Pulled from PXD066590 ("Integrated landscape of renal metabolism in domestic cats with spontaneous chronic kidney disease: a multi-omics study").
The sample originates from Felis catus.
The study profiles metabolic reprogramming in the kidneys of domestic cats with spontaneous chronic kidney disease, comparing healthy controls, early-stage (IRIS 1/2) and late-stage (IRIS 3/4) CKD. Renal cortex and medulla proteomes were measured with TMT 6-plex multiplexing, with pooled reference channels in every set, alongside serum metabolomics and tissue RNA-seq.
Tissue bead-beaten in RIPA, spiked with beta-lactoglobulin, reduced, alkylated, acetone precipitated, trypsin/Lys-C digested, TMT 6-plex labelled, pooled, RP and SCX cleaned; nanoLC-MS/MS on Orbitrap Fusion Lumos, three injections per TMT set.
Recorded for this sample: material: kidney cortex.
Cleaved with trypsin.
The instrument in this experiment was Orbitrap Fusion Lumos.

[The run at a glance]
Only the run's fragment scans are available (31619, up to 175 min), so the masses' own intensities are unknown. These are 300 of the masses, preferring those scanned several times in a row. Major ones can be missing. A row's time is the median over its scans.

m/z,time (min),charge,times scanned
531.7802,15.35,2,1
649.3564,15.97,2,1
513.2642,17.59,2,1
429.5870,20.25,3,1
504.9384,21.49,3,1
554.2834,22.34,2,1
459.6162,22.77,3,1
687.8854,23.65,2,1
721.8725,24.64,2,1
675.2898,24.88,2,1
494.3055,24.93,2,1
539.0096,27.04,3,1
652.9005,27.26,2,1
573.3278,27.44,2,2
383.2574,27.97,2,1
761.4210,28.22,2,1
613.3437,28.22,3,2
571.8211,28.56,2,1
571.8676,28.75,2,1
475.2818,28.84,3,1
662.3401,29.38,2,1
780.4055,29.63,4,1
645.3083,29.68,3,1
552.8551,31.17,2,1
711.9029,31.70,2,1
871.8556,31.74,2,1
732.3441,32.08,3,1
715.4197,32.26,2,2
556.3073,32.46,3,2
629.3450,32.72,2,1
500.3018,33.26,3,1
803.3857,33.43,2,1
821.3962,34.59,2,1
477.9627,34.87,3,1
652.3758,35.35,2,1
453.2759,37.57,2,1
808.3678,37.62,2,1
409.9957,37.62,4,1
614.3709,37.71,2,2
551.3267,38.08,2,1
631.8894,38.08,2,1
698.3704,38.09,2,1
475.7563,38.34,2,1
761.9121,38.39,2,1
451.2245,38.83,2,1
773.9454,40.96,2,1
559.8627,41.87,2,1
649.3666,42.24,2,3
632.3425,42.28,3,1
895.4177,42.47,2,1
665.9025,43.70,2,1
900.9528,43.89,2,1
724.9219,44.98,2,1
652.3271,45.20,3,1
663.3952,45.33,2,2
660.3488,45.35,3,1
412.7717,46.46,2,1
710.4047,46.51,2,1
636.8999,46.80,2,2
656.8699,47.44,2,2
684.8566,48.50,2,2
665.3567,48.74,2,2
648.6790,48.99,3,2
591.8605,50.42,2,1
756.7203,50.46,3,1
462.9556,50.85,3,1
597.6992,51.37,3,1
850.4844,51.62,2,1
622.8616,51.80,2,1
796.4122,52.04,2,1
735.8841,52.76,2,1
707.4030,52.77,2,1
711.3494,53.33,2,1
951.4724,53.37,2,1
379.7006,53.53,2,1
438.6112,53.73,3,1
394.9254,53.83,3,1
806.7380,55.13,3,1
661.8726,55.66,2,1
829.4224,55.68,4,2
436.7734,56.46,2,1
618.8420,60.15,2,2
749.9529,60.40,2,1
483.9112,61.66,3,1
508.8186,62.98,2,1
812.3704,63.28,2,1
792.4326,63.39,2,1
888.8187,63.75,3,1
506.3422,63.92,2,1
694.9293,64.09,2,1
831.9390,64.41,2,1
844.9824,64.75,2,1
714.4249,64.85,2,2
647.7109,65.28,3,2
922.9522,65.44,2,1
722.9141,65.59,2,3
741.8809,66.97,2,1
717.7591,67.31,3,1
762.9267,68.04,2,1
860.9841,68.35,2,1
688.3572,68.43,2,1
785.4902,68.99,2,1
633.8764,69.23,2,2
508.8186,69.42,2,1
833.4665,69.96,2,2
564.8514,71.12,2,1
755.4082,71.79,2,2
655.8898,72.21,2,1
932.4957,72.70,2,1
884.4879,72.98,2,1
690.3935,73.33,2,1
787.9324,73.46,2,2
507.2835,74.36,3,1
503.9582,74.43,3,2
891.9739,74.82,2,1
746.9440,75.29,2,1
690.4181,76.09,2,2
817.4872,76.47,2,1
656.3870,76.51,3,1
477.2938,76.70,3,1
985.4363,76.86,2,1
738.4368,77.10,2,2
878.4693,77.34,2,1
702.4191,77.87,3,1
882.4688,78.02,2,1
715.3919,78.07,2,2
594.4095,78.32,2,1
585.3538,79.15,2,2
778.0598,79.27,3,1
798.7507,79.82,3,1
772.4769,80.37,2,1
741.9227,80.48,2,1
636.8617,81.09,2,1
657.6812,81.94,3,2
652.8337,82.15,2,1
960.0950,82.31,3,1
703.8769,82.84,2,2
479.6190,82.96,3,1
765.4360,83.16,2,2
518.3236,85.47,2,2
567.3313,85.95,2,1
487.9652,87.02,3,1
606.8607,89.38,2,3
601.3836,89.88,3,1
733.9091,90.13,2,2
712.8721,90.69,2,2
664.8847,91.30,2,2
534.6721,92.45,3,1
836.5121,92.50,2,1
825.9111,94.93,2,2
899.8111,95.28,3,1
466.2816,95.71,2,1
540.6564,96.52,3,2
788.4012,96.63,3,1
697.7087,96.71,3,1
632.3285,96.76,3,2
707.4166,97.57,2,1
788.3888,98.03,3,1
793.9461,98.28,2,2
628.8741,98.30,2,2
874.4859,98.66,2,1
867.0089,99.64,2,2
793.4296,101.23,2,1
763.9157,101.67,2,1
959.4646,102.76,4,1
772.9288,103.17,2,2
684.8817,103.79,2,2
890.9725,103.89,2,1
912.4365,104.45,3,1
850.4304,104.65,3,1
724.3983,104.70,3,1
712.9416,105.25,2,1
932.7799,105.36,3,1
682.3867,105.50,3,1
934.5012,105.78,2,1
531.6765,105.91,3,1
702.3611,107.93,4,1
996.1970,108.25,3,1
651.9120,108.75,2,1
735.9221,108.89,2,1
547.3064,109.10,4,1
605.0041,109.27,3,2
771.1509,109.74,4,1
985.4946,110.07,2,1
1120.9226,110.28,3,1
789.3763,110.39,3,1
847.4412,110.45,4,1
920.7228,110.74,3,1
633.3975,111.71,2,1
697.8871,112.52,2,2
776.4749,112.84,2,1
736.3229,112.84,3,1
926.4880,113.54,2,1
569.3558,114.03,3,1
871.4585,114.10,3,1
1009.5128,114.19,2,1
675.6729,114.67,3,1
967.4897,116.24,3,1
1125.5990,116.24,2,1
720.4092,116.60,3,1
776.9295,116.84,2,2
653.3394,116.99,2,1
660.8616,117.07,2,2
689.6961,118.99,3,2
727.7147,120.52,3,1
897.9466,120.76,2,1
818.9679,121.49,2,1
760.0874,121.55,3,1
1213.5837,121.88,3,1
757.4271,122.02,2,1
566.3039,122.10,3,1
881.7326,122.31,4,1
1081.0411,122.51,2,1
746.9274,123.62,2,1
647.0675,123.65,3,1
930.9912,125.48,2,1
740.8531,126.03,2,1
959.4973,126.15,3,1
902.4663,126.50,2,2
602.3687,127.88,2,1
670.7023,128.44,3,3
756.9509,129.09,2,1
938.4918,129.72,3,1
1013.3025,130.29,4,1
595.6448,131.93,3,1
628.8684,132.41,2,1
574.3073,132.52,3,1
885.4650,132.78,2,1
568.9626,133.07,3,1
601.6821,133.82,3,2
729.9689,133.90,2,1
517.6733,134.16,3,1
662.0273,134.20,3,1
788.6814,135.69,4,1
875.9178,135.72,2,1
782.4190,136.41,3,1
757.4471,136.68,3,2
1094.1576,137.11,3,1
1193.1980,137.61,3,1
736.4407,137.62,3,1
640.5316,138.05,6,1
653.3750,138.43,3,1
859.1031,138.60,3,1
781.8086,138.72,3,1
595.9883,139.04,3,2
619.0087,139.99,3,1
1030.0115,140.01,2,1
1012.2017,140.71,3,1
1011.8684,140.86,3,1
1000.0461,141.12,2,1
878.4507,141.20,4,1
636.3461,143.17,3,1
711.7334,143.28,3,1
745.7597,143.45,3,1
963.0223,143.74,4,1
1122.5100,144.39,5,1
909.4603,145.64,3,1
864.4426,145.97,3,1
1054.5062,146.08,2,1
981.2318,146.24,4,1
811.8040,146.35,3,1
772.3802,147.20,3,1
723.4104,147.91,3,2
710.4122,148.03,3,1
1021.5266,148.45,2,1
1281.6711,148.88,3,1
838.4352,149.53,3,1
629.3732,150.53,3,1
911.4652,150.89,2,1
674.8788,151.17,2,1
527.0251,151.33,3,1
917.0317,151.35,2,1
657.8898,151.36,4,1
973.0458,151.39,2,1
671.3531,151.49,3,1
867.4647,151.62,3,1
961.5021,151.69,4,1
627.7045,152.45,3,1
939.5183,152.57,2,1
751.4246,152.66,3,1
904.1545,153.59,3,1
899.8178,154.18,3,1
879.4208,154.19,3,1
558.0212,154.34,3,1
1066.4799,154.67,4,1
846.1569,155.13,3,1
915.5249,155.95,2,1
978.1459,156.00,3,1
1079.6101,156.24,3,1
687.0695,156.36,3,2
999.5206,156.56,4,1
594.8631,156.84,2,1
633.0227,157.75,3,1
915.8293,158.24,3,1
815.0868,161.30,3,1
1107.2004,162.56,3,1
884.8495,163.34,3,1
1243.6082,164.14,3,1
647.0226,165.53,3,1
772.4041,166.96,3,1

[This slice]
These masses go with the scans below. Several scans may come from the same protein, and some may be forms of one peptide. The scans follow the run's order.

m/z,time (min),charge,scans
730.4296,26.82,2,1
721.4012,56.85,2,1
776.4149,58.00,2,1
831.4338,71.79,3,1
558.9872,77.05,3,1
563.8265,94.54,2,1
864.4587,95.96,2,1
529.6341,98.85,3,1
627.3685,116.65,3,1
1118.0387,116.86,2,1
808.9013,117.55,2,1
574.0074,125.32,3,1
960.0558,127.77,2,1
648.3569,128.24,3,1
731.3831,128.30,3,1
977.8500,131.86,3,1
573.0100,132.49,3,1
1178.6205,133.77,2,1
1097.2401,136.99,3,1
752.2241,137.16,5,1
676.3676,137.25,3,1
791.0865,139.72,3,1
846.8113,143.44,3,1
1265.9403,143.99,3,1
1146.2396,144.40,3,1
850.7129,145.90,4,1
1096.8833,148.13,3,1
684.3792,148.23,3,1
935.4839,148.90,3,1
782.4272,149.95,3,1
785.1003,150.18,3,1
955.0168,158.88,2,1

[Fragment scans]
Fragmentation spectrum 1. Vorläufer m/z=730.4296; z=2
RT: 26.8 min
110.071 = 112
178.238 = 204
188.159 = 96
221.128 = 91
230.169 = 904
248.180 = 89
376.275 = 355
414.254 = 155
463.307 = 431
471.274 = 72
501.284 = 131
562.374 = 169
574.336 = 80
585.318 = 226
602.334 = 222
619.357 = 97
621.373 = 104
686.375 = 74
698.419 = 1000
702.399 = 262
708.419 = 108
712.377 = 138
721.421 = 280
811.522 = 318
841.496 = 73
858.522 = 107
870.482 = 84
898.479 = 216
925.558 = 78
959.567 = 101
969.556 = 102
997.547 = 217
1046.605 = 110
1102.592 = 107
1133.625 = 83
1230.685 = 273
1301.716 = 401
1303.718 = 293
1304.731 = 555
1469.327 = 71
Explained peaks: y1 (376.28), y2 (463.31), y3 (562.37), y6 (858.52), y7 (959.57), y8 (1046.61), y9 (1133.63), b2 (414.25), b3 (501.28), b4 (602.33), b7 (898.48), b8 (997.55), y6-NH3 (841.50), b5-H2O (712.38), a4 (574.34), a7 (870.48), a8 (969.56), prec-H2O++ (721.42), intact tag (230.17)
Plausible peptides:
- (tmt)-PSSTQPAVSK(tmt) (0.99)

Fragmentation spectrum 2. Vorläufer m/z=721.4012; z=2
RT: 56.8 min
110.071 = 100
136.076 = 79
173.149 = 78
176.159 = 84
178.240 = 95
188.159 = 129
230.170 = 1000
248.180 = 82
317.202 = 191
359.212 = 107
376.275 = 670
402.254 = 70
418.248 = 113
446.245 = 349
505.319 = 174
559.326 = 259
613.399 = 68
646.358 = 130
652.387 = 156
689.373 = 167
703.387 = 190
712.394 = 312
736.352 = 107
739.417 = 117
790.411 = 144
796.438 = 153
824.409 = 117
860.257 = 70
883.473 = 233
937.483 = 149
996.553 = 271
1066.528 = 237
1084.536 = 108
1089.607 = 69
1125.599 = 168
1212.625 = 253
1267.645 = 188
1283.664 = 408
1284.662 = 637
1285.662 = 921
Explained peaks: y1 (376.28), y2 (505.32), y3 (652.39), y4 (739.42), y5 (796.44), y6 (883.47), y7 (996.55), y8 (1125.60), b1 (317.20), b2 (446.25), b3 (559.33), b4 (646.36), b5 (703.39), b6 (790.41), b7 (937.48), b8 (1066.53), a2 (418.25), prec-H2O++ (712.39), intact tag (230.17)
Plausible peptides:
- (tmt)-SELSGSFEK(tmt) (0.99)

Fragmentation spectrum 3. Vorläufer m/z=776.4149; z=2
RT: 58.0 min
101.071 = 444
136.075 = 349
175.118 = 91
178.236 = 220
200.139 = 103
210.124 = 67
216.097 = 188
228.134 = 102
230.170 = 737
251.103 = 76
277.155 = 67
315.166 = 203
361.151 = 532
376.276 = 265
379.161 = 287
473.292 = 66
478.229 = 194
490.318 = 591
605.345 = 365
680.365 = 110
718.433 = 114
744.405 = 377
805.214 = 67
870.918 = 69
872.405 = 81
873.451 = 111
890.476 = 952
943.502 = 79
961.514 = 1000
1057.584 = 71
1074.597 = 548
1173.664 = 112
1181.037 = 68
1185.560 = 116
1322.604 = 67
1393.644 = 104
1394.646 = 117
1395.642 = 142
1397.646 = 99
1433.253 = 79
Explained peaks: y1 (376.28), y2 (490.32), y3 (605.35), y4 (718.43), y6 (890.48), y7 (961.51), y8 (1074.60), y9 (1173.66), b2 (251.10), b3 (379.16), b4 (478.23), y2-NH3 (473.29), y6-NH3 (873.45), y7-H2O (943.50), b3-H2O (361.15), internal-QV-CO (200.14), internal-SQ (216.10), internal-QV (228.13), internal-SQV (315.17), Q immonium (101.07), Y immonium (136.08), intact tag (230.17)
Plausible peptides:
- YSQVLADGLDNK(tmt) (0.99)

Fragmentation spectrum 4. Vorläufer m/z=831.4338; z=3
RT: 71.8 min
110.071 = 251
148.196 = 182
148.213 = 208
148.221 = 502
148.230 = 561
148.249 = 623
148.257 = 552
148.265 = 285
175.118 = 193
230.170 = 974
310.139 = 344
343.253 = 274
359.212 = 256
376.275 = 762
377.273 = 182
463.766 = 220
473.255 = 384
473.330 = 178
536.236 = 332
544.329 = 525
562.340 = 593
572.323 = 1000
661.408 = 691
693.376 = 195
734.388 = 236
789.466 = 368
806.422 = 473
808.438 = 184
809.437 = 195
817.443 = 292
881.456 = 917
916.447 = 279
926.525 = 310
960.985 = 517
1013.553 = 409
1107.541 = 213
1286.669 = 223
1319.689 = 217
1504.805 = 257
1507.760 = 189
Explained peaks: y1 (376.28), y3 (562.34), y4 (661.41), y5 (789.47), y6 (926.53), y6++ (463.77), y7 (1013.55), y9 (1286.67), y10++ (693.38), y12++ (806.42), y15++ (960.99), b1 (359.21), b2 (473.26), b3 (572.32), b6 (881.46), b8 (1107.54), b14++ (916.45), a3 (544.33), internal-PPD (310.14), internal-PPDPE (536.24), H immonium (110.07), intact tag (230.17)
Plausible peptides:
- (tmt)-ENVPPDPEVC(cam)ISHQVGEK(tmt) (0.99)

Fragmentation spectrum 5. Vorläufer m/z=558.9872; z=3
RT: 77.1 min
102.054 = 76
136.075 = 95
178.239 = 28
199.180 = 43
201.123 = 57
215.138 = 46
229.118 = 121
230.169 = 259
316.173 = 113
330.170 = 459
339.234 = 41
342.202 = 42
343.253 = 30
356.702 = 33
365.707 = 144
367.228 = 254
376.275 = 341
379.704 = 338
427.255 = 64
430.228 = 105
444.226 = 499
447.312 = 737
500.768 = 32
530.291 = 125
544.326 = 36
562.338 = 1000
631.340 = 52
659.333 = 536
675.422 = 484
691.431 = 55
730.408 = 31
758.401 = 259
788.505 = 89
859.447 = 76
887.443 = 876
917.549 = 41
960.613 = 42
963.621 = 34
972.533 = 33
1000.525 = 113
Explained peaks: y1 (376.28), y2 (447.31), y3 (562.34), y4 (675.42), y5 (788.51), y6 (917.55), b1 (367.23), b2 (530.29), b3 (659.33), b3++ (330.17), b4 (758.40), b4++ (379.70), b5 (887.44), b5++ (444.23), b6 (1000.53), b6++ (500.77), y3-H2O (544.33), a1 (339.23), a3 (631.34), a4 (730.41), a5 (859.45), a6 (972.53), internal-EV-CO (201.12), internal-EV (229.12), internal-VEI (342.20), E immonium (102.05), Y immonium (136.08), intact tag (230.17)
Plausible peptides:
- (tmt)-HYEVEILDAK(tmt) (0.99)

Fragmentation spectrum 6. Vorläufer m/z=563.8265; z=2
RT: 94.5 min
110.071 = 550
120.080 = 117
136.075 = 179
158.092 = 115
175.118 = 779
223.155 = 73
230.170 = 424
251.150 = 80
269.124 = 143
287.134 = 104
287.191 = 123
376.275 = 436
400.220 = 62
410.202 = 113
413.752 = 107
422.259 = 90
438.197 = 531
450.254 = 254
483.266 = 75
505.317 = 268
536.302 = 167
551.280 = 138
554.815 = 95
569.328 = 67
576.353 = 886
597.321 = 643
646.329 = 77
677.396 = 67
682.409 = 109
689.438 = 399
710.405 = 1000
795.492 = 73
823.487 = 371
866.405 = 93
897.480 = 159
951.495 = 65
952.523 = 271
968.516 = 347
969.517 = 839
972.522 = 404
Explained peaks: y1 (175.12), y5 (677.40), b1 (287.19), b2 (450.25), b3 (597.32), b4 (710.41), b5 (823.49), b6 (952.52), y1-NH3 (158.09), y2-NH3 (287.13), y3-NH3 (400.22), a2 (422.26), a3 (569.33), a4 (682.41), a5 (795.49), prec-H2O++ (554.82), F immonium (120.08), Y immonium (136.08), intact tag (230.17)
Plausible peptides:
- (tmt)-GYFLIER (0.99)

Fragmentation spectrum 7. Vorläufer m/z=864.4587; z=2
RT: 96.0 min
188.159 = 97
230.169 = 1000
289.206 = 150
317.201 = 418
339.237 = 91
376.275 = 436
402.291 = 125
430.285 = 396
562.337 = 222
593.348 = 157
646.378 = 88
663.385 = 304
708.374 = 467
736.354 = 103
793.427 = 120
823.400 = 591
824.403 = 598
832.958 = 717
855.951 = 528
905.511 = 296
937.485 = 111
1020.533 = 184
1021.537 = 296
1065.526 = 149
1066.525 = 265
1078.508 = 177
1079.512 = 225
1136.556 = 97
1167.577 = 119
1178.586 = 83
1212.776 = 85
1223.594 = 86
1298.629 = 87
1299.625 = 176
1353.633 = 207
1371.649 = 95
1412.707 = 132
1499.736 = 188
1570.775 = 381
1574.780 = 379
Explained peaks: y1 (376.28), y3 (562.34), y4 (663.39), y6 (905.51), y7 (1020.53), y9 (1298.63), b1 (317.20), b2 (430.29), b3 (593.35), b4 (708.37), b5 (823.40), b7 (1065.53), b9 (1223.59), a1 (289.21), a2 (402.29), prec-NH3++ (855.95), intact tag (230.17), b5 13C (824.40)
Plausible peptides:
- (tmt)-SLYDDIETGEK(tmt) (0.99)

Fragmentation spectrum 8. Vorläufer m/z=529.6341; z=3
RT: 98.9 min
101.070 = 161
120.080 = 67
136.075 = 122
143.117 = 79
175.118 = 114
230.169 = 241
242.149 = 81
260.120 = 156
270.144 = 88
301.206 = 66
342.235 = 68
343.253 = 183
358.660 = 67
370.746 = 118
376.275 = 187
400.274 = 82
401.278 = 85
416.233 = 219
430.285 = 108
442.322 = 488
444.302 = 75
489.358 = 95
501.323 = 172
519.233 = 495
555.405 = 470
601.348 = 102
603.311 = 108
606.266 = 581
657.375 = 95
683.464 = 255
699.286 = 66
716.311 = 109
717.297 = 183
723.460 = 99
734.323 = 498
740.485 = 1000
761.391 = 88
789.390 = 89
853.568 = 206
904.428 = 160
Explained peaks: y1 (175.12), y4 (519.23), y4++ (260.12), y5 (606.27), y6 (734.32), y8 (904.43), b1 (343.25), b2 (442.32), b3 (555.41), b4 (683.46), b5 (740.49), b6 (853.57), y6-H2O (716.31), y6-NH3 (717.30), y6-H2O++ (358.66), b5-NH3 (723.46), internal-LQ (242.15), Q immonium (101.07), intact tag (230.17)
Plausible peptides:
- (tmt)-LVLQGLQSPSC(cam)R (0.99)

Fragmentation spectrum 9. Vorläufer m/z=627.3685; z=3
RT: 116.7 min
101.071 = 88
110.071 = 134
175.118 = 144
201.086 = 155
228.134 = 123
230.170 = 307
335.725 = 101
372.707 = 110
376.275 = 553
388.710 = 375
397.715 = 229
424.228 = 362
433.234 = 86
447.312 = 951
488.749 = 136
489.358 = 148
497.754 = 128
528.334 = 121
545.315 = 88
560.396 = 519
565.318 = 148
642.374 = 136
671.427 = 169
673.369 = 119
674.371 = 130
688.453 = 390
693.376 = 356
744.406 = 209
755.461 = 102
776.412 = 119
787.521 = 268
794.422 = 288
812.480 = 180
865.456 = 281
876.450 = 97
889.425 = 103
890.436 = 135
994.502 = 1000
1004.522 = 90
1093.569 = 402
Explained peaks: y1 (376.28), y2 (447.31), y3 (560.40), y4 (688.45), y5 (787.52), b3 (565.32), b4 (693.38), b5 (794.42), b6 (865.46), b7 (994.50), b8 (1093.57), y4-NH3 (671.43), b5-H2O (776.41), internal-AE (201.09), internal-VQ (228.13), Q immonium (101.07), intact tag (230.17)
Plausible peptides:
- (tmt)-TFSQTAEVVQLAK(tmt) (0.99)

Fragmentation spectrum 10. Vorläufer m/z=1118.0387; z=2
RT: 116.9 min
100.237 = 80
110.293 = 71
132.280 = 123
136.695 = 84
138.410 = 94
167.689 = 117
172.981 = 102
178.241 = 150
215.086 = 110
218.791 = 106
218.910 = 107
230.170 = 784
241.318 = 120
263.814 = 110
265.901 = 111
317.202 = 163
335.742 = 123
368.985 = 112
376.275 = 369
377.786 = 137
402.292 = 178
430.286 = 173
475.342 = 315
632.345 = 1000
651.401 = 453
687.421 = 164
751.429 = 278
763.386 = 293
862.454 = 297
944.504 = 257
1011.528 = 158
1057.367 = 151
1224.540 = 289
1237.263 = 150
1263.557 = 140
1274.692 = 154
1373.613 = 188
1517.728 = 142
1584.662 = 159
Explained peaks: y1 (376.28), y3 (651.40), y7 (1011.53), y10 (1373.61), b1 (317.20), b2 (430.29), b4 (632.35), b5 (763.39), b6 (862.45), b9 (1224.54), b13 (1584.66), a2 (402.29), intact tag (230.17)
Plausible peptides:
- (tmt)-SLSDMVC(cam)SDTSGDFQK(tmt) (0.99)

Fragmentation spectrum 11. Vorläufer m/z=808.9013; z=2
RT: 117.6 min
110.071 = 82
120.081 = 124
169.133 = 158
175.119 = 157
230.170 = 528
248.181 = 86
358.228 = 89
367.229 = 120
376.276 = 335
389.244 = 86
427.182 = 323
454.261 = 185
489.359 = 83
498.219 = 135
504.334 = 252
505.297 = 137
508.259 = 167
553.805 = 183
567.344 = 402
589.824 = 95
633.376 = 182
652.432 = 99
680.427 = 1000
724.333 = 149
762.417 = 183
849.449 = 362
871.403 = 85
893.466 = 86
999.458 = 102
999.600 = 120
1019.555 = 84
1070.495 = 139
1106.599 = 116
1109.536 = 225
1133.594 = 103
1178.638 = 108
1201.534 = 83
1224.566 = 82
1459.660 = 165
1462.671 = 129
Explained peaks: y1 (175.12), y7 (893.47), y9 (1109.54), y10 (1224.57), b2 (508.26), b4 (724.33), b5 (871.40), b6 (999.46), b7 (1070.50), b8 (1201.53), F immonium (120.08), intact tag (230.17)
Plausible peptides:
- (tmt)-YDSEFQAMLQR (0.99)

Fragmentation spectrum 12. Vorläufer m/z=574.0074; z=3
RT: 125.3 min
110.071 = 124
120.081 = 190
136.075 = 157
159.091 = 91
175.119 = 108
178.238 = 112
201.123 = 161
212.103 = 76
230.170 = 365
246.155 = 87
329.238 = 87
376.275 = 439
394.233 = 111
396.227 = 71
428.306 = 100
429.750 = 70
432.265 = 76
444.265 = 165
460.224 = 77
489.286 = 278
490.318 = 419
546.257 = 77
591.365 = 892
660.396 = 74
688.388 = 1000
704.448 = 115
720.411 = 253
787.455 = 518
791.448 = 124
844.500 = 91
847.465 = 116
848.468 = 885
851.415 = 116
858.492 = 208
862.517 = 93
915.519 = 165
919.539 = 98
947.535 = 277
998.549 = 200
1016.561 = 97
Explained peaks: y1 (376.28), y2 (490.32), y3 (591.37), y4 (704.45), y6 (862.52), b2 (444.27), b4 (688.39), b5 (787.46), b6 (858.49), b7 (915.52), b8 (1016.56), y6-H2O (844.50), b8-H2O (998.55), a4 (660.40), intact tag (230.17)
Plausible peptides:
- (tmt)-DVMIVAGTLTNK(tmt) (0.99)

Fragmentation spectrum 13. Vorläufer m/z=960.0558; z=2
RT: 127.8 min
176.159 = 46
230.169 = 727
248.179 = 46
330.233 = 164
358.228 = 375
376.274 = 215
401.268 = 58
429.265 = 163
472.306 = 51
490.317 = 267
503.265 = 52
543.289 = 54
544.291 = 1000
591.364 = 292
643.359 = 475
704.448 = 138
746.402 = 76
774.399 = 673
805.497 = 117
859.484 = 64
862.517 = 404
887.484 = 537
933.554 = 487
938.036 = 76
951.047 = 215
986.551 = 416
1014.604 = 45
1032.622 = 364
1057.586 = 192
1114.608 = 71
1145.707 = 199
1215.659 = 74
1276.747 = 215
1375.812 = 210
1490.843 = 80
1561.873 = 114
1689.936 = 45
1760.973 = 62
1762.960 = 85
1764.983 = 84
Compared with scan 12, this peptide measures about 199.10 Da heavier. The peaks in common include scan 12's y1, y2, y3, y4 and y6. Moved by the same mass: that scan's b2 to 643.36 (b4 here), b4 to 887.48 (b6 here), b5 to 986.55 (b7 here), b6 to 1057.59 (b8 here), b7 to 1114.61 (b9 here).
Explained peaks: y1 (376.27), y2 (490.32), y3 (591.36), y4 (704.45), y5 (805.50), y6 (862.52), y7 (933.55), y8 (1032.62), y9 (1145.71), y10 (1276.75), y11 (1375.81), y12 (1490.84), y13 (1561.87), b1 (358.23), b2 (429.27), b3 (544.29), b4 (643.36), b5 (774.40), b6 (887.48), b7 (986.55), b8 (1057.59), b9 (1114.61), b10 (1215.66), y2-H2O (472.31), y8-H2O (1014.60), a1 (330.23), a2 (401.27), a5 (746.40), a6 (859.48), prec-H2O++ (951.05), intact tag (230.17)
Plausible peptides:
- (tmt)-QADVMIVAGTLTNK(tmt) (0.99)

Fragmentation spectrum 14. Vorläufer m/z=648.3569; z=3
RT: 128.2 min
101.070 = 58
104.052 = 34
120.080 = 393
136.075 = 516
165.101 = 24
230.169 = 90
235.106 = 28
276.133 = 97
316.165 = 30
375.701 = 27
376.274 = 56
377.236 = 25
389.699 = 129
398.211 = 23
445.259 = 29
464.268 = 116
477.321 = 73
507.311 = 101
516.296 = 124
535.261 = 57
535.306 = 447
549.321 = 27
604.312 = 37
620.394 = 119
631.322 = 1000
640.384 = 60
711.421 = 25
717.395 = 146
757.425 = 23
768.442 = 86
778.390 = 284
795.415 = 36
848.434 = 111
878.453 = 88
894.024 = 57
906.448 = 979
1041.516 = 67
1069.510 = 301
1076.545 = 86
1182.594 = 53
Explained peaks: y1 (376.27), y2 (477.32), y3 (640.38), y4 (711.42), y5 (768.44), b4 (604.31), b5 (717.40), b6 (848.43), b8 (1076.55), M immonium (104.05), Y immonium (136.08), intact tag (230.17)
Plausible peptides:
- (tmt)-ETSGLMLDVGAYTK(tmt) (0.99)

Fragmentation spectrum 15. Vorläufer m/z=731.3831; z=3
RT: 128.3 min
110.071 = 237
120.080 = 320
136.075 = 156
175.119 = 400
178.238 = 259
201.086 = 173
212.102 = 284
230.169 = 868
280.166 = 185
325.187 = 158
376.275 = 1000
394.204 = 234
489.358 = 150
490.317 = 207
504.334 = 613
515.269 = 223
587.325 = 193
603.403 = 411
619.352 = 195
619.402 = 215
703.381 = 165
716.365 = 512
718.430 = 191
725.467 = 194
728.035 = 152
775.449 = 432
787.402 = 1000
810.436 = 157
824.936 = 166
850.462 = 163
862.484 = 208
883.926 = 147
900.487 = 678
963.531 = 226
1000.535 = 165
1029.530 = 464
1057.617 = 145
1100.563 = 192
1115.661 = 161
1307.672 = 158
Explained peaks: y1 (376.28), y2 (504.33), y3 (603.40), y4 (718.43), y5 (775.45), y6 (862.48), y7 (963.53), b3 (587.33), b4 (716.37), b5 (787.40), b6 (900.49), b7 (1029.53), b8 (1100.56), internal-EA (201.09), intact tag (230.17)
Plausible peptides:
- (tmt)-DIEEAIEAETSGDVQK(tmt) (0.99)

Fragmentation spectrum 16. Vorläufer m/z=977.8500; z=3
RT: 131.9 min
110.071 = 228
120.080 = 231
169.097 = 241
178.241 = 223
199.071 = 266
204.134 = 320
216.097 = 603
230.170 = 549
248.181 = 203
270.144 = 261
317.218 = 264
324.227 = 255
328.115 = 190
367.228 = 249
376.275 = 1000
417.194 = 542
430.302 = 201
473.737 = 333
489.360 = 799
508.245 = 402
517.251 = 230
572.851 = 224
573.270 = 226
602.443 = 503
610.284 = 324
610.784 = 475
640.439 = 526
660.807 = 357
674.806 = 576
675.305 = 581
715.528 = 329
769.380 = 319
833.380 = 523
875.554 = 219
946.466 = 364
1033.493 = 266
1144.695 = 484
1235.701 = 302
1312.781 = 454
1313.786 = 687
Explained peaks: y1 (376.28), y2 (489.36), y3 (602.44), y4 (715.53), y5 (875.55), y8 (1144.70), y8++ (572.85), y10 (1312.78), b1 (367.23), b5 (833.38), b5++ (417.19), b6 (946.47), b6++ (473.74), b7 (1033.49), b7++ (517.25), b9++ (610.28), b10++ (674.81), b5-CH4SO (769.38), b7-H2O++ (508.25), internal-AP (169.10), internal-TAP (270.14), H immonium (110.07), F immonium (120.08), intact tag (230.17), b9++ 13C (610.78), b10++ 13C (675.31), y10 13C (1313.79)
Plausible peptides:
- (tmt)-HM(ox)GFDISEGEVTAPAPATC(cam)LILK(tmt) (0.99)

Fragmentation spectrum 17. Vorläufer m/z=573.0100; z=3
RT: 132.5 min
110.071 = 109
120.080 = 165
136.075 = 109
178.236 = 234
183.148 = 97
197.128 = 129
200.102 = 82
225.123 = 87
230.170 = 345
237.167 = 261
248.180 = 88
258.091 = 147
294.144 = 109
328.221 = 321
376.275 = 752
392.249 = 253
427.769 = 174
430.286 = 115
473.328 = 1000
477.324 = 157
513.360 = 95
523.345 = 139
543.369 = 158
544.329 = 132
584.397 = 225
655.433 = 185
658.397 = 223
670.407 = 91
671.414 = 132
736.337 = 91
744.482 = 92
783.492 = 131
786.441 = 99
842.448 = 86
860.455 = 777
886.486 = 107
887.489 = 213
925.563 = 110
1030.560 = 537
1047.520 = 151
Explained peaks: y1 (376.28), y2 (473.33), y2++ (237.17), y5 (744.48), b2 (430.29), b3 (543.37), b4 (658.40), b6 (860.46), b8 (1030.56), b6-H2O (842.45), intact tag (230.17)
Plausible peptides:
- (tmt)-SLLDSDLGLTPK(tmt) (0.99)

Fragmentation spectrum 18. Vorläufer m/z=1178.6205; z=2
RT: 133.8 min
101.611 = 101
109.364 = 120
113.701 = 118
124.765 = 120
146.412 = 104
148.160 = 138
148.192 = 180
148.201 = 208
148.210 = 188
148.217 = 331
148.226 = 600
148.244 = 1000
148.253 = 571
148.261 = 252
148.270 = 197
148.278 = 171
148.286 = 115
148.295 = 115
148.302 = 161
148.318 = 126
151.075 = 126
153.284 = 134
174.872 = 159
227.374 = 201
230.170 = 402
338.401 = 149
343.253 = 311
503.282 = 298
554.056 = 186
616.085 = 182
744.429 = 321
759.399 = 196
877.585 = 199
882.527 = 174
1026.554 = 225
Explained peaks: y7 (759.40), y10 (1026.55), b1 (343.25), b2 (503.28), b4 (744.43), intact tag (230.17)
Plausible peptides:
- (tmt)-LC(cam)IQQGQLC(cam)GPLPSLAESR (0.90)

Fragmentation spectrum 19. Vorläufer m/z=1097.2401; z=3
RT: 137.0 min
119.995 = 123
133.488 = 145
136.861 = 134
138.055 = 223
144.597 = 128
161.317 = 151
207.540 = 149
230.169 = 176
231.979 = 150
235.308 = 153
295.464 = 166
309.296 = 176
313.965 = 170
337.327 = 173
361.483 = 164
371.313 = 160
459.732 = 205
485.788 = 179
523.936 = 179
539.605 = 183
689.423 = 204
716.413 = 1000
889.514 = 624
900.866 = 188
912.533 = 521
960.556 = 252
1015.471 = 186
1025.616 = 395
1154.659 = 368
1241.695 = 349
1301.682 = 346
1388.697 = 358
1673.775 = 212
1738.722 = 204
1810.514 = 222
Explained peaks: y6 (889.51), y7 (960.56), y10 (1301.68), y11 (1388.70), b6 (716.41), b8 (912.53), b9 (1025.62), b10 (1154.66), b11 (1241.70), intact tag (230.17)
Plausible peptides:
- (tmt)-SLGTGAPVIESPYGETISPEDAPESISK(tmt) (0.90)

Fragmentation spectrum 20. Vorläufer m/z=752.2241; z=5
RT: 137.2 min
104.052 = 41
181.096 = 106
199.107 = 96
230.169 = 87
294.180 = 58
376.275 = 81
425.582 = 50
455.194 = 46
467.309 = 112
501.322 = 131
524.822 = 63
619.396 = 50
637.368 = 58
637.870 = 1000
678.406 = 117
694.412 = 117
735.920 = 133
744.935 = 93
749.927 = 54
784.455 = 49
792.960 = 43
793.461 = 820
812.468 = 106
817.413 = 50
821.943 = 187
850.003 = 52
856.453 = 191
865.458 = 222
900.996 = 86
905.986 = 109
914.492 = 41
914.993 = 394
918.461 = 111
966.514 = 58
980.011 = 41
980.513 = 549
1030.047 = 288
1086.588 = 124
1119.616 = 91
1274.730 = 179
Explained peaks: y1 (376.28), y4++ (467.31), y5++ (524.82), y7 (1274.73), y7++ (637.87), y7+++ (425.58), y8++ (694.41), y9++ (744.94), y10++ (793.46), y11++ (850.00), b3 (501.32), b6 (812.47), b8++ (678.41), b9++ (735.92), b11++ (821.94), b12++ (865.46), b13++ (914.99), b14++ (980.51), b15++ (1030.05), b16++ (1086.59), y10-H2O++ (784.46), b12-H2O++ (856.45), b13-H2O++ (905.99), internal-TP-H2O (181.10), internal-TP (199.11), M immonium (104.05), intact tag (230.17)
Plausible peptides:
- (tmt)-VATPVDWK(tmt)DGDSVMVLPTIPEDEAK(tmt)K(tmt) (0.99)

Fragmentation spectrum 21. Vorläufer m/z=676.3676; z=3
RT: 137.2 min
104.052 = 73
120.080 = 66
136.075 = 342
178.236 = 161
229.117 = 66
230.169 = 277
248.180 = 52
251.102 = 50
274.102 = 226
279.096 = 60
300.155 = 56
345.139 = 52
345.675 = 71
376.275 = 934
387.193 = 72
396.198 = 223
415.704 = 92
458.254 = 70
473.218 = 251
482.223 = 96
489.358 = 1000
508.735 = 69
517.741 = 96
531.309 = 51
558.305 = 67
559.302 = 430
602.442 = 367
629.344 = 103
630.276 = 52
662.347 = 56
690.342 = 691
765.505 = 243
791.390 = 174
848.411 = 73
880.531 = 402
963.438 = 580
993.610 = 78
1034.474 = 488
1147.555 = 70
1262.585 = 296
Explained peaks: y1 (376.28), y2 (489.36), y3 (602.44), y4 (765.51), y5 (880.53), y6 (993.61), b3 (458.25), b4 (559.30), b5 (690.34), b6 (791.39), b7 (848.41), b8 (963.44), b9 (1034.47), b10 (1147.56), b11 (1262.59), a4 (531.31), a5 (662.35), internal-ID (229.12), internal-DY-CO (251.10), internal-TGD (274.10), internal-DY (279.10), internal-DAI (300.16), internal-TGDA (345.14), M immonium (104.05), Y immonium (136.08), intact tag (230.17)
Plausible peptides:
- (tmt)-GGNTMTGDAIDYLIK(tmt) (0.99)

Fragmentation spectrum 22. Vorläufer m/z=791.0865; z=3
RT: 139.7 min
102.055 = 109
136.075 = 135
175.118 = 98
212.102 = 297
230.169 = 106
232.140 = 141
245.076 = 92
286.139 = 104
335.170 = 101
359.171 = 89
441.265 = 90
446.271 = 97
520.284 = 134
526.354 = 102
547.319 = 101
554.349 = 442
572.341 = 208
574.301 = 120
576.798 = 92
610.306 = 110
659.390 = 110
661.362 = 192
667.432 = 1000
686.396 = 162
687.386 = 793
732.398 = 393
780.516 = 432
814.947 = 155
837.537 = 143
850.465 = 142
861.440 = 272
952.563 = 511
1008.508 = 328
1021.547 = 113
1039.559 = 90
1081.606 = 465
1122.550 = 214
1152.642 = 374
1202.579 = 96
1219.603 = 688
Explained peaks: y1 (175.12), y2 (232.14), y4 (446.27), y5 (547.32), y6 (661.36), y7 (732.40), y8 (861.44), y9 (1008.51), y10 (1122.55), y11 (1219.60), y11++ (610.31), b3 (441.27), b4 (554.35), b5 (667.43), b6 (780.52), b7 (837.54), b8 (952.56), b9 (1081.61), b10 (1152.64), y11-NH3 (1202.58), a4 (526.35), internal-PN (212.10), internal-DE (245.08), internal-LGD (286.14), internal-PNF (359.17), E immonium (102.06), intact tag (230.17)
Plausible peptides:
- (tmt)-PGGLLLGDEAPNFEANTTIGR (0.99)

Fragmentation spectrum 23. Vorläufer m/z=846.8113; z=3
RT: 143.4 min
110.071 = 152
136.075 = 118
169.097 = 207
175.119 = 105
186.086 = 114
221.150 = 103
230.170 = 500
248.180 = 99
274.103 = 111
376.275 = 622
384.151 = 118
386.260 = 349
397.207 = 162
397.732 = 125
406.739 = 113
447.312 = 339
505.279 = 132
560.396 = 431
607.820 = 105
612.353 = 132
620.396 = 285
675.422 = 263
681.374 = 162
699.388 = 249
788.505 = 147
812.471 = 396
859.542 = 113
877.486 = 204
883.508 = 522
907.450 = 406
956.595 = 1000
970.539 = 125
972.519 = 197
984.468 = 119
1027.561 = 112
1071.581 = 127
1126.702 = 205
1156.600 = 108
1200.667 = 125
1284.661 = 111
Explained peaks: y1 (376.28), y2 (447.31), y3 (560.40), y4 (675.42), y5 (788.51), y6 (859.54), y7 (956.60), y9 (1126.70), b2 (386.26), b4 (612.35), b5 (699.39), b6 (812.47), b7 (883.51), b8 (970.54), b9 (1027.56), b10 (1156.60), b12 (1284.66), b5-H2O (681.37), internal-PA (169.10), internal-GAG (186.09), internal-SGE (274.10), internal-PALD (397.21), intact tag (230.17)
Plausible peptides:
- (tmt)-GVPESLASGEGAGAGLPALDLAK(tmt) (0.99)

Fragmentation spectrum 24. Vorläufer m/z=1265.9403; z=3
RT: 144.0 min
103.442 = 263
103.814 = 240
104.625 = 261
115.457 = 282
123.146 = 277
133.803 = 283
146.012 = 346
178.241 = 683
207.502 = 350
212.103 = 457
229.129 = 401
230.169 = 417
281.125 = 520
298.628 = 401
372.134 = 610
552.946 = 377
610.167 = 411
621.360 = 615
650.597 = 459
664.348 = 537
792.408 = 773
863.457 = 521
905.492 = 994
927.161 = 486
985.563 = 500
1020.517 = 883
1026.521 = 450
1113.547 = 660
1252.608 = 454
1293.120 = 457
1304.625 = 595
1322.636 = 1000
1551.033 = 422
Explained peaks: y3 (621.36), y5 (863.46), y6 (1026.52), y7 (1113.55), b4 (664.35), b5 (792.41), b6 (905.49), b7 (1020.52), b10 (1322.64), b10-H2O (1304.63), internal-NP (212.10), internal-PNC(cam) (372.13), intact tag (230.17)
Plausible peptides:
- (tmt)-SEFAQIDTSNPNC(cam)VVIADAGESFSYQNMNK(tmt) picked at isotope +1 (0.90)

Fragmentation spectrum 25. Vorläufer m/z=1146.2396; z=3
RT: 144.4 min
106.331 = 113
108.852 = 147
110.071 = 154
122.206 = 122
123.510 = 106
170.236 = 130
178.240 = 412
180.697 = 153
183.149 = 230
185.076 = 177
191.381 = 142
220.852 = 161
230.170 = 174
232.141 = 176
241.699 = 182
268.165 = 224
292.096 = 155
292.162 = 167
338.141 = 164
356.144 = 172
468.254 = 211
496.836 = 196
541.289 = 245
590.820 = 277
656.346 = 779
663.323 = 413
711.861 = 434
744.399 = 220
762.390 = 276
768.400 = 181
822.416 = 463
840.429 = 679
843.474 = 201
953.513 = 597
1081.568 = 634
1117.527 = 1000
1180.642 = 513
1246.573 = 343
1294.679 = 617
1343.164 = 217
Explained peaks: y2 (232.14), y6 (663.32), y7 (762.39), y10 (1117.53), y11 (1246.57), b4 (656.35), b6 (840.43), b7 (953.51), b8 (1081.57), b9 (1180.64), b10 (1294.68), b6-H2O (822.42), internal-PLG (268.17), internal-PEE (356.14), intact tag (230.17)
Plausible peptides:
- (tmt)-APEEPSIQVNPLGISVNSEEPEEVATC(cam)VGR (0.90)

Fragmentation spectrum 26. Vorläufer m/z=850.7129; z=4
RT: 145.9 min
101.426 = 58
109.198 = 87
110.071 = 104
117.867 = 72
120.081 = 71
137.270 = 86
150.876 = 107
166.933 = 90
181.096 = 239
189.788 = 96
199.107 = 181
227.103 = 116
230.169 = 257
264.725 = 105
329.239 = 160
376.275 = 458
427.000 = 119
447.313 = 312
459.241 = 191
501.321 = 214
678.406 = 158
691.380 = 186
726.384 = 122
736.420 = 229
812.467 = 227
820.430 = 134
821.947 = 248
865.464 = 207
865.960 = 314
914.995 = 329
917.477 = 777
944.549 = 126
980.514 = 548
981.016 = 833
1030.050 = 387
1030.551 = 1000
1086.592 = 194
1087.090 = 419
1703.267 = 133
Relative to scan 20, the neutral mass is about 357.26 Da lighter. Shared peaks include that scan's b8++, b11++, b12++, b13++, b14++, b15++, b16++ and y1. Moved by the same mass, divided by the ion's charge: that scan's y7 to 917.48 (y6 here), y7++ to 459.24 (y6++ here).
Explained peaks: y1 (376.28), y2 (447.31), y4 (691.38), y5 (820.43), y6 (917.48), y6++ (459.24), y7 (1030.55), b1 (329.24), b3 (501.32), b6 (812.47), b8++ (678.41), b11++ (821.95), b12++ (865.46), b13++ (915.00), b14++ (980.51), b15++ (1030.05), b16++ (1086.59), internal-TP-H2O (181.10), internal-TP (199.11), internal-PE (227.10), intact tag (230.17), b12++ 13C (865.96), b14++ 13C (981.02), b16++ 13C (1087.09)
Plausible peptides:
- (tmt)-VATPVDWK(tmt)DGDSVMVLPTIPEDEAK(tmt) (0.99)

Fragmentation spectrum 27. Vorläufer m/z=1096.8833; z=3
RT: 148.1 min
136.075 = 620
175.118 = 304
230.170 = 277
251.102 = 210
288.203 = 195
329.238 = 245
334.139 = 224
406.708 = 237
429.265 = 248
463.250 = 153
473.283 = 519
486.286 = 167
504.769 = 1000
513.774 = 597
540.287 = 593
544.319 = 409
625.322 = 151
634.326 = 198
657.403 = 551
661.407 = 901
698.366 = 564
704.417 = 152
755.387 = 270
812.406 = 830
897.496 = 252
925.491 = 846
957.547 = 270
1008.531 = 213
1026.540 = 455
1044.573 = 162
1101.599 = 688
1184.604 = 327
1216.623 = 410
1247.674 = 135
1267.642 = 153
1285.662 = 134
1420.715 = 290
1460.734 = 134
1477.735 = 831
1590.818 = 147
Explained peaks: y1 (175.12), y2 (288.20), y4 (473.28), y5 (544.32), y6 (657.40), y9 (957.55), y10 (1044.57), y11 (1101.60), y12 (1216.62), y14 (1420.72), y15 (1477.74), y16 (1590.82), b2 (429.27), b3 (486.29), b5 (698.37), b6 (755.39), b7 (812.41), b8 (925.49), b9 (1026.54), b11 (1184.60), b12 (1285.66), b9-H2O (1008.53), a8 (897.50), internal-YS (251.10), Y immonium (136.08), intact tag (230.17)
Plausible peptides:
- (tmt)-AQGPDGGLTASTYSYLGGFDGSSNVLAGQLR (0.99)

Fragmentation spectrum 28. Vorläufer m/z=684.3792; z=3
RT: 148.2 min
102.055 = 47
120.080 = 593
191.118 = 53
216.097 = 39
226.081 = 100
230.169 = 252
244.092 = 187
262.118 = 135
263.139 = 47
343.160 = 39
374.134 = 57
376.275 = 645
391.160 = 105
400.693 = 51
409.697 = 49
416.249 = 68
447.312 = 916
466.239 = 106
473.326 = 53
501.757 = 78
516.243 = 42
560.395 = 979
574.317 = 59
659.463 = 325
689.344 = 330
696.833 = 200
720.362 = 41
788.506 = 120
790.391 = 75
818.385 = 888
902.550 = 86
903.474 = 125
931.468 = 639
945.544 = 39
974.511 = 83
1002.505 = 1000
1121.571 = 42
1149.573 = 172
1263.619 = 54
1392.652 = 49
Explained peaks: y1 (376.28), y2 (447.31), y3 (560.40), y4 (659.46), y5 (788.51), y6 (902.55), b1 (416.25), b3 (574.32), b4 (689.34), b5 (818.39), b6 (931.47), b7 (1002.51), b8 (1149.57), b9 (1263.62), b10 (1392.65), a5 (790.39), a6 (903.47), a7 (974.51), internal-NE-CO (216.10), internal-NE-H2O (226.08), internal-NE (244.09), internal-FN (262.12), internal-NEV (343.16), internal-FNE (391.16), E immonium (102.06), F immonium (120.08), intact tag (230.17)
Plausible peptides:
- (tmt)-WGTDELAFNEVLAK(tmt) (0.99)

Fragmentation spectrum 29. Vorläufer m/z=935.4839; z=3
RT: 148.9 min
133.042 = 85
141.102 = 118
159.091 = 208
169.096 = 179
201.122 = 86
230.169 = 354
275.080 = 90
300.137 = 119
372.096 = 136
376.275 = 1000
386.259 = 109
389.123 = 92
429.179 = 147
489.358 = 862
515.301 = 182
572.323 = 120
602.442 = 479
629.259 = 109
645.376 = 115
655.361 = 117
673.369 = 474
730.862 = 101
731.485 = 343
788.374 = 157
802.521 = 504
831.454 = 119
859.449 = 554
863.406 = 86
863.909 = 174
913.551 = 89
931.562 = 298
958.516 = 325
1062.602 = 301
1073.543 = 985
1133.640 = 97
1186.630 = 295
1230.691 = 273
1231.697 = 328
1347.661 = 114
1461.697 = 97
Explained peaks: y1 (376.28), y2 (489.36), y3 (602.44), y4 (731.49), y5 (802.52), y6 (931.56), y7 (1062.60), y8 (1133.64), y9 (1230.69), b2 (386.26), b3 (515.30), b4 (572.32), b5 (673.37), b6 (859.45), b7 (958.52), b8 (1073.54), b9 (1186.63), y6-H2O (913.55), b5-H2O (655.36), a5 (645.38), a6 (831.45), internal-PA-CO (141.10), internal-PA (169.10), internal-C(cam)N (275.08), internal-PAM (300.14), internal-C(cam)NN (389.12), internal-PAME (429.18), internal-PAMEAE (629.26), C(cam) immonium (133.04), W immonium (159.09), intact tag (230.17), y9 13C (1231.70)
Plausible peptides:
- (tmt)-GVEGTWVDIC(cam)NNPAMEAEILK(tmt) (0.99)

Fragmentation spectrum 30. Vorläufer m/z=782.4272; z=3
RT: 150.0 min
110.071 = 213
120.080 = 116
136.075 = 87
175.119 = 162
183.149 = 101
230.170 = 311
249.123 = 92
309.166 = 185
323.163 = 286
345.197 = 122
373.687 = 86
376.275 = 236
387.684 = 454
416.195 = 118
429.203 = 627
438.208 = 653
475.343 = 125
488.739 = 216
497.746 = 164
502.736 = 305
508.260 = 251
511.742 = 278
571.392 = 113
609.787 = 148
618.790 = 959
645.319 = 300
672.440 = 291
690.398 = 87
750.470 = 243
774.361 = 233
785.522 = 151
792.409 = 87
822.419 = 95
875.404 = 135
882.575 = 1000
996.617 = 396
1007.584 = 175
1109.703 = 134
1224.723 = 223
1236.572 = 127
Explained peaks: y1 (175.12), y5 (571.39), y6 (672.44), y7 (785.52), y8 (882.58), y9 (996.62), y10 (1109.70), y11 (1224.72), b1 (345.20), b2 (508.26), b3 (645.32), b3++ (323.16), b4 (774.36), b4++ (387.68), b5 (875.40), b5++ (438.21), b6++ (511.74), b8 (1236.57), b8++ (618.79), b5-H2O++ (429.20), b6-H2O++ (502.74), b8-H2O++ (609.79), internal-TF (249.12), H immonium (110.07), F immonium (120.08), Y immonium (136.08), intact tag (230.17)
Plausible peptides:
- (tmt)-DYHETFVDINPLTGIILR (0.99)

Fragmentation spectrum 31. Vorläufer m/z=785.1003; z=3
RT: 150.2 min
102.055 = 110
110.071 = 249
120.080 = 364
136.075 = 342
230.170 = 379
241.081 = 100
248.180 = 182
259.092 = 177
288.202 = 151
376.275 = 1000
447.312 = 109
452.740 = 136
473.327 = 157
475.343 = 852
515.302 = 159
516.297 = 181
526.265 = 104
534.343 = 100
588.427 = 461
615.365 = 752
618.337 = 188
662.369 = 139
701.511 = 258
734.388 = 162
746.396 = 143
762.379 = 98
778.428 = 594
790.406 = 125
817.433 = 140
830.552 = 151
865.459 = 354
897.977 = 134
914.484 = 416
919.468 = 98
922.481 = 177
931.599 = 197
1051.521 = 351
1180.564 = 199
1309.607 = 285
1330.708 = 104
Explained peaks: y1 (376.28), y2 (475.34), y3 (588.43), y4 (701.51), y5 (830.55), y6 (931.60), b4 (516.30), b5 (615.37), b6 (778.43), b7 (865.46), b8 (922.48), b9 (1051.52), b10 (1180.56), b11 (1309.61), internal-EE-H2O (241.08), internal-EE (259.09), E immonium (102.06), Y immonium (136.08), intact tag (230.17)
Plausible peptides:
- (tmt)-ASGAVYSGEEELTELLVK(tmt) (0.99)

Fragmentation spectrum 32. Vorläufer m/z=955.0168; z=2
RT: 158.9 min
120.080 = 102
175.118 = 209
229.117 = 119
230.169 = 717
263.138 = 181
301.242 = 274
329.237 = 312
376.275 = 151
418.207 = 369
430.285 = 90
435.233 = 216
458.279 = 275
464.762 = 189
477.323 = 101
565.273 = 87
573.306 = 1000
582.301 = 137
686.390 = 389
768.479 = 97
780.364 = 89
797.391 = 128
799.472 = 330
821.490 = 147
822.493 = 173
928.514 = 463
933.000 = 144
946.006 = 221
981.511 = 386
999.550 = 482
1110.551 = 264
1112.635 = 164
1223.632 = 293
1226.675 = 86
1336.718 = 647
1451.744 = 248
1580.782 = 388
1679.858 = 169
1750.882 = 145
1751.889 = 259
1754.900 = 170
Explained peaks: y1 (175.12), y3 (435.23), y4 (582.30), y6 (797.39), y8 (981.51), y9 (1110.55), y10 (1223.63), y11 (1336.72), y12 (1451.74), y13 (1580.78), b1 (329.24), b2 (458.28), b3 (573.31), b4 (686.39), b5 (799.47), b6 (928.51), b7 (999.55), b8 (1112.64), b9 (1226.68), y3-NH3 (418.21), y4-NH3 (565.27), y6-NH3 (780.36), a1 (301.24), a2 (430.29), prec-H2O++ (946.01), internal-DI (229.12), F immonium (120.08), intact tag (230.17)
Plausible peptides:
- (tmt)-VEDIIEAINTFPYR (0.99)

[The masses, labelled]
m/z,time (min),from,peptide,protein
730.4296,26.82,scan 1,(tmt)-PSSTQPAVSK(tmt),NDUFS7
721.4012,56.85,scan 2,(tmt)-SELSGSFEK(tmt),ANXA13
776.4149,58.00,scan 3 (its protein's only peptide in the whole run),YSQVLADGLDNK(tmt),Small ribosomal subunit protein uS13 (A0ABI7VRD2) (rests on one peptide)
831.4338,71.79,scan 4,(tmt)-ENVPPDPEVC(cam)ISHQVGEK(tmt),LIMA1
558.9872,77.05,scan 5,(tmt)-HYEVEILDAK(tmt),TECR
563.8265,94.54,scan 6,(tmt)-GYFLIER,Cathepsin H (A0ABI7ZE74)
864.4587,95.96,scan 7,(tmt)-SLYDDIETGEK(tmt),COL12A1
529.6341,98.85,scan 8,(tmt)-LVLQGLQSPSC(cam)R,RNH1
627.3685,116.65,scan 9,(tmt)-TFSQTAEVVQLAK(tmt),CCDC51
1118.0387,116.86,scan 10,(tmt)-SLSDMVC(cam)SDTSGDFQK(tmt),ANXA13
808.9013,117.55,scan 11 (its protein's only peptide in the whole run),(tmt)-YDSEFQAMLQR,BAK1 (rests on one peptide)
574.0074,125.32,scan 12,(tmt)-DVMIVAGTLTNK(tmt),NDUFS7
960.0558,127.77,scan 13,(tmt)-QADVMIVAGTLTNK(tmt),NDUFS7
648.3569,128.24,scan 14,(tmt)-ETSGLMLDVGAYTK(tmt),LHPP
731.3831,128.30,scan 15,(tmt)-DIEEAIEAETSGDVQK(tmt),ANXA13
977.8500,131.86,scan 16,(tmt)-HM(ox)GFDISEGEVTAPAPATC(cam)LILK(tmt),LHPP
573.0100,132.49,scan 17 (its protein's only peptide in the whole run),(tmt)-SLLDSDLGLTPK(tmt),ESCO2 (rests on one peptide)
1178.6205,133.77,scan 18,(tmt)-LC(cam)IQQGQLC(cam)GPLPSLAESR,NAPRT
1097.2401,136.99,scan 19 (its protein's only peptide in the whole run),(tmt)-SLGTGAPVIESPYGETISPEDAPESISK(tmt),CSTF2 (rests on one peptide)
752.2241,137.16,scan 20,(tmt)-VATPVDWK(tmt)DGDSVMVLPTIPEDEAK(tmt)K(tmt),PRDX6
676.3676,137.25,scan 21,(tmt)-GGNTMTGDAIDYLIK(tmt),COL12A1
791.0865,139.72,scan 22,(tmt)-PGGLLLGDEAPNFEANTTIGR,PRDX6
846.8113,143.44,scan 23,(tmt)-GVPESLASGEGAGAGLPALDLAK(tmt),DDAH2
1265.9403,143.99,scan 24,(tmt)-SEFAQIDTSNPNC(cam)VVIADAGESFSYQNMNK(tmt) picked at isotope +1,LHPP
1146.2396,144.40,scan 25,(tmt)-APEEPSIQVNPLGISVNSEEPEEVATC(cam)VGR,MCAM
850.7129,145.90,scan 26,(tmt)-VATPVDWK(tmt)DGDSVMVLPTIPEDEAK(tmt),PRDX6
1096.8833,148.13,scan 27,(tmt)-AQGPDGGLTASTYSYLGGFDGSSNVLAGQLR,NAPRT
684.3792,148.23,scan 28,(tmt)-WGTDELAFNEVLAK(tmt),ANXA13
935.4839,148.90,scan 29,(tmt)-GVEGTWVDIC(cam)NNPAMEAEILK(tmt),ACSL4
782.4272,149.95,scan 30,(tmt)-DYHETFVDINPLTGIILR,SCARB2
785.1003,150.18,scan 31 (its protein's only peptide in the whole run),(tmt)-ASGAVYSGEEELTELLVK(tmt),SGPL1 (rests on one peptide)
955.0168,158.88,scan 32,(tmt)-VEDIIEAINTFPYR,COL12A1

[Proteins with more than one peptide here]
- Scans 1, 12 and 13: 3 peptides of NADH dehydrogenase [ubiquinone] iron-sulfur protein 7, mitochondrial (NDUFS7, A0ABI8A0B3). These scans cover residues 38-47 and 119-132 of its 349 residues.
- Scans 2, 10, 15 and 28: 4 peptides of Annexin (ANXA13, A0ABI7YC11). These scans cover residues 111-119, 227-240, 260-275 and 335-350 of its 357 residues.
- Scans 7, 21 and 32: 3 peptides of Collagen type XII alpha 1 chain (COL12A1, A0ABI7XGY5). These scans cover residues 214-228, 500-513 and 941-951 of its 3062 residues.
- Scans 14, 16 and 24: 3 peptides of Phospholysine phosphohistidine inorganic pyrophosphate phosphatase (LHPP, A0ABI7WQA4). These scans cover residues 70-92, 108-137 and 161-174 of its 342 residues.
- Scans 18 and 27: 2 peptides of Nicotinate phosphoribosyltransferase (NAPRT, A0ABI7VUL0). These scans cover residues 173-203 and 476-494 of its 538 residues.
- Scans 20, 22 and 26: 3 peptides of Peroxiredoxin-6 (PRDX6, A0ABI7WDJ7). These scans cover residues 2-22 and 175-200 of its 224 residues.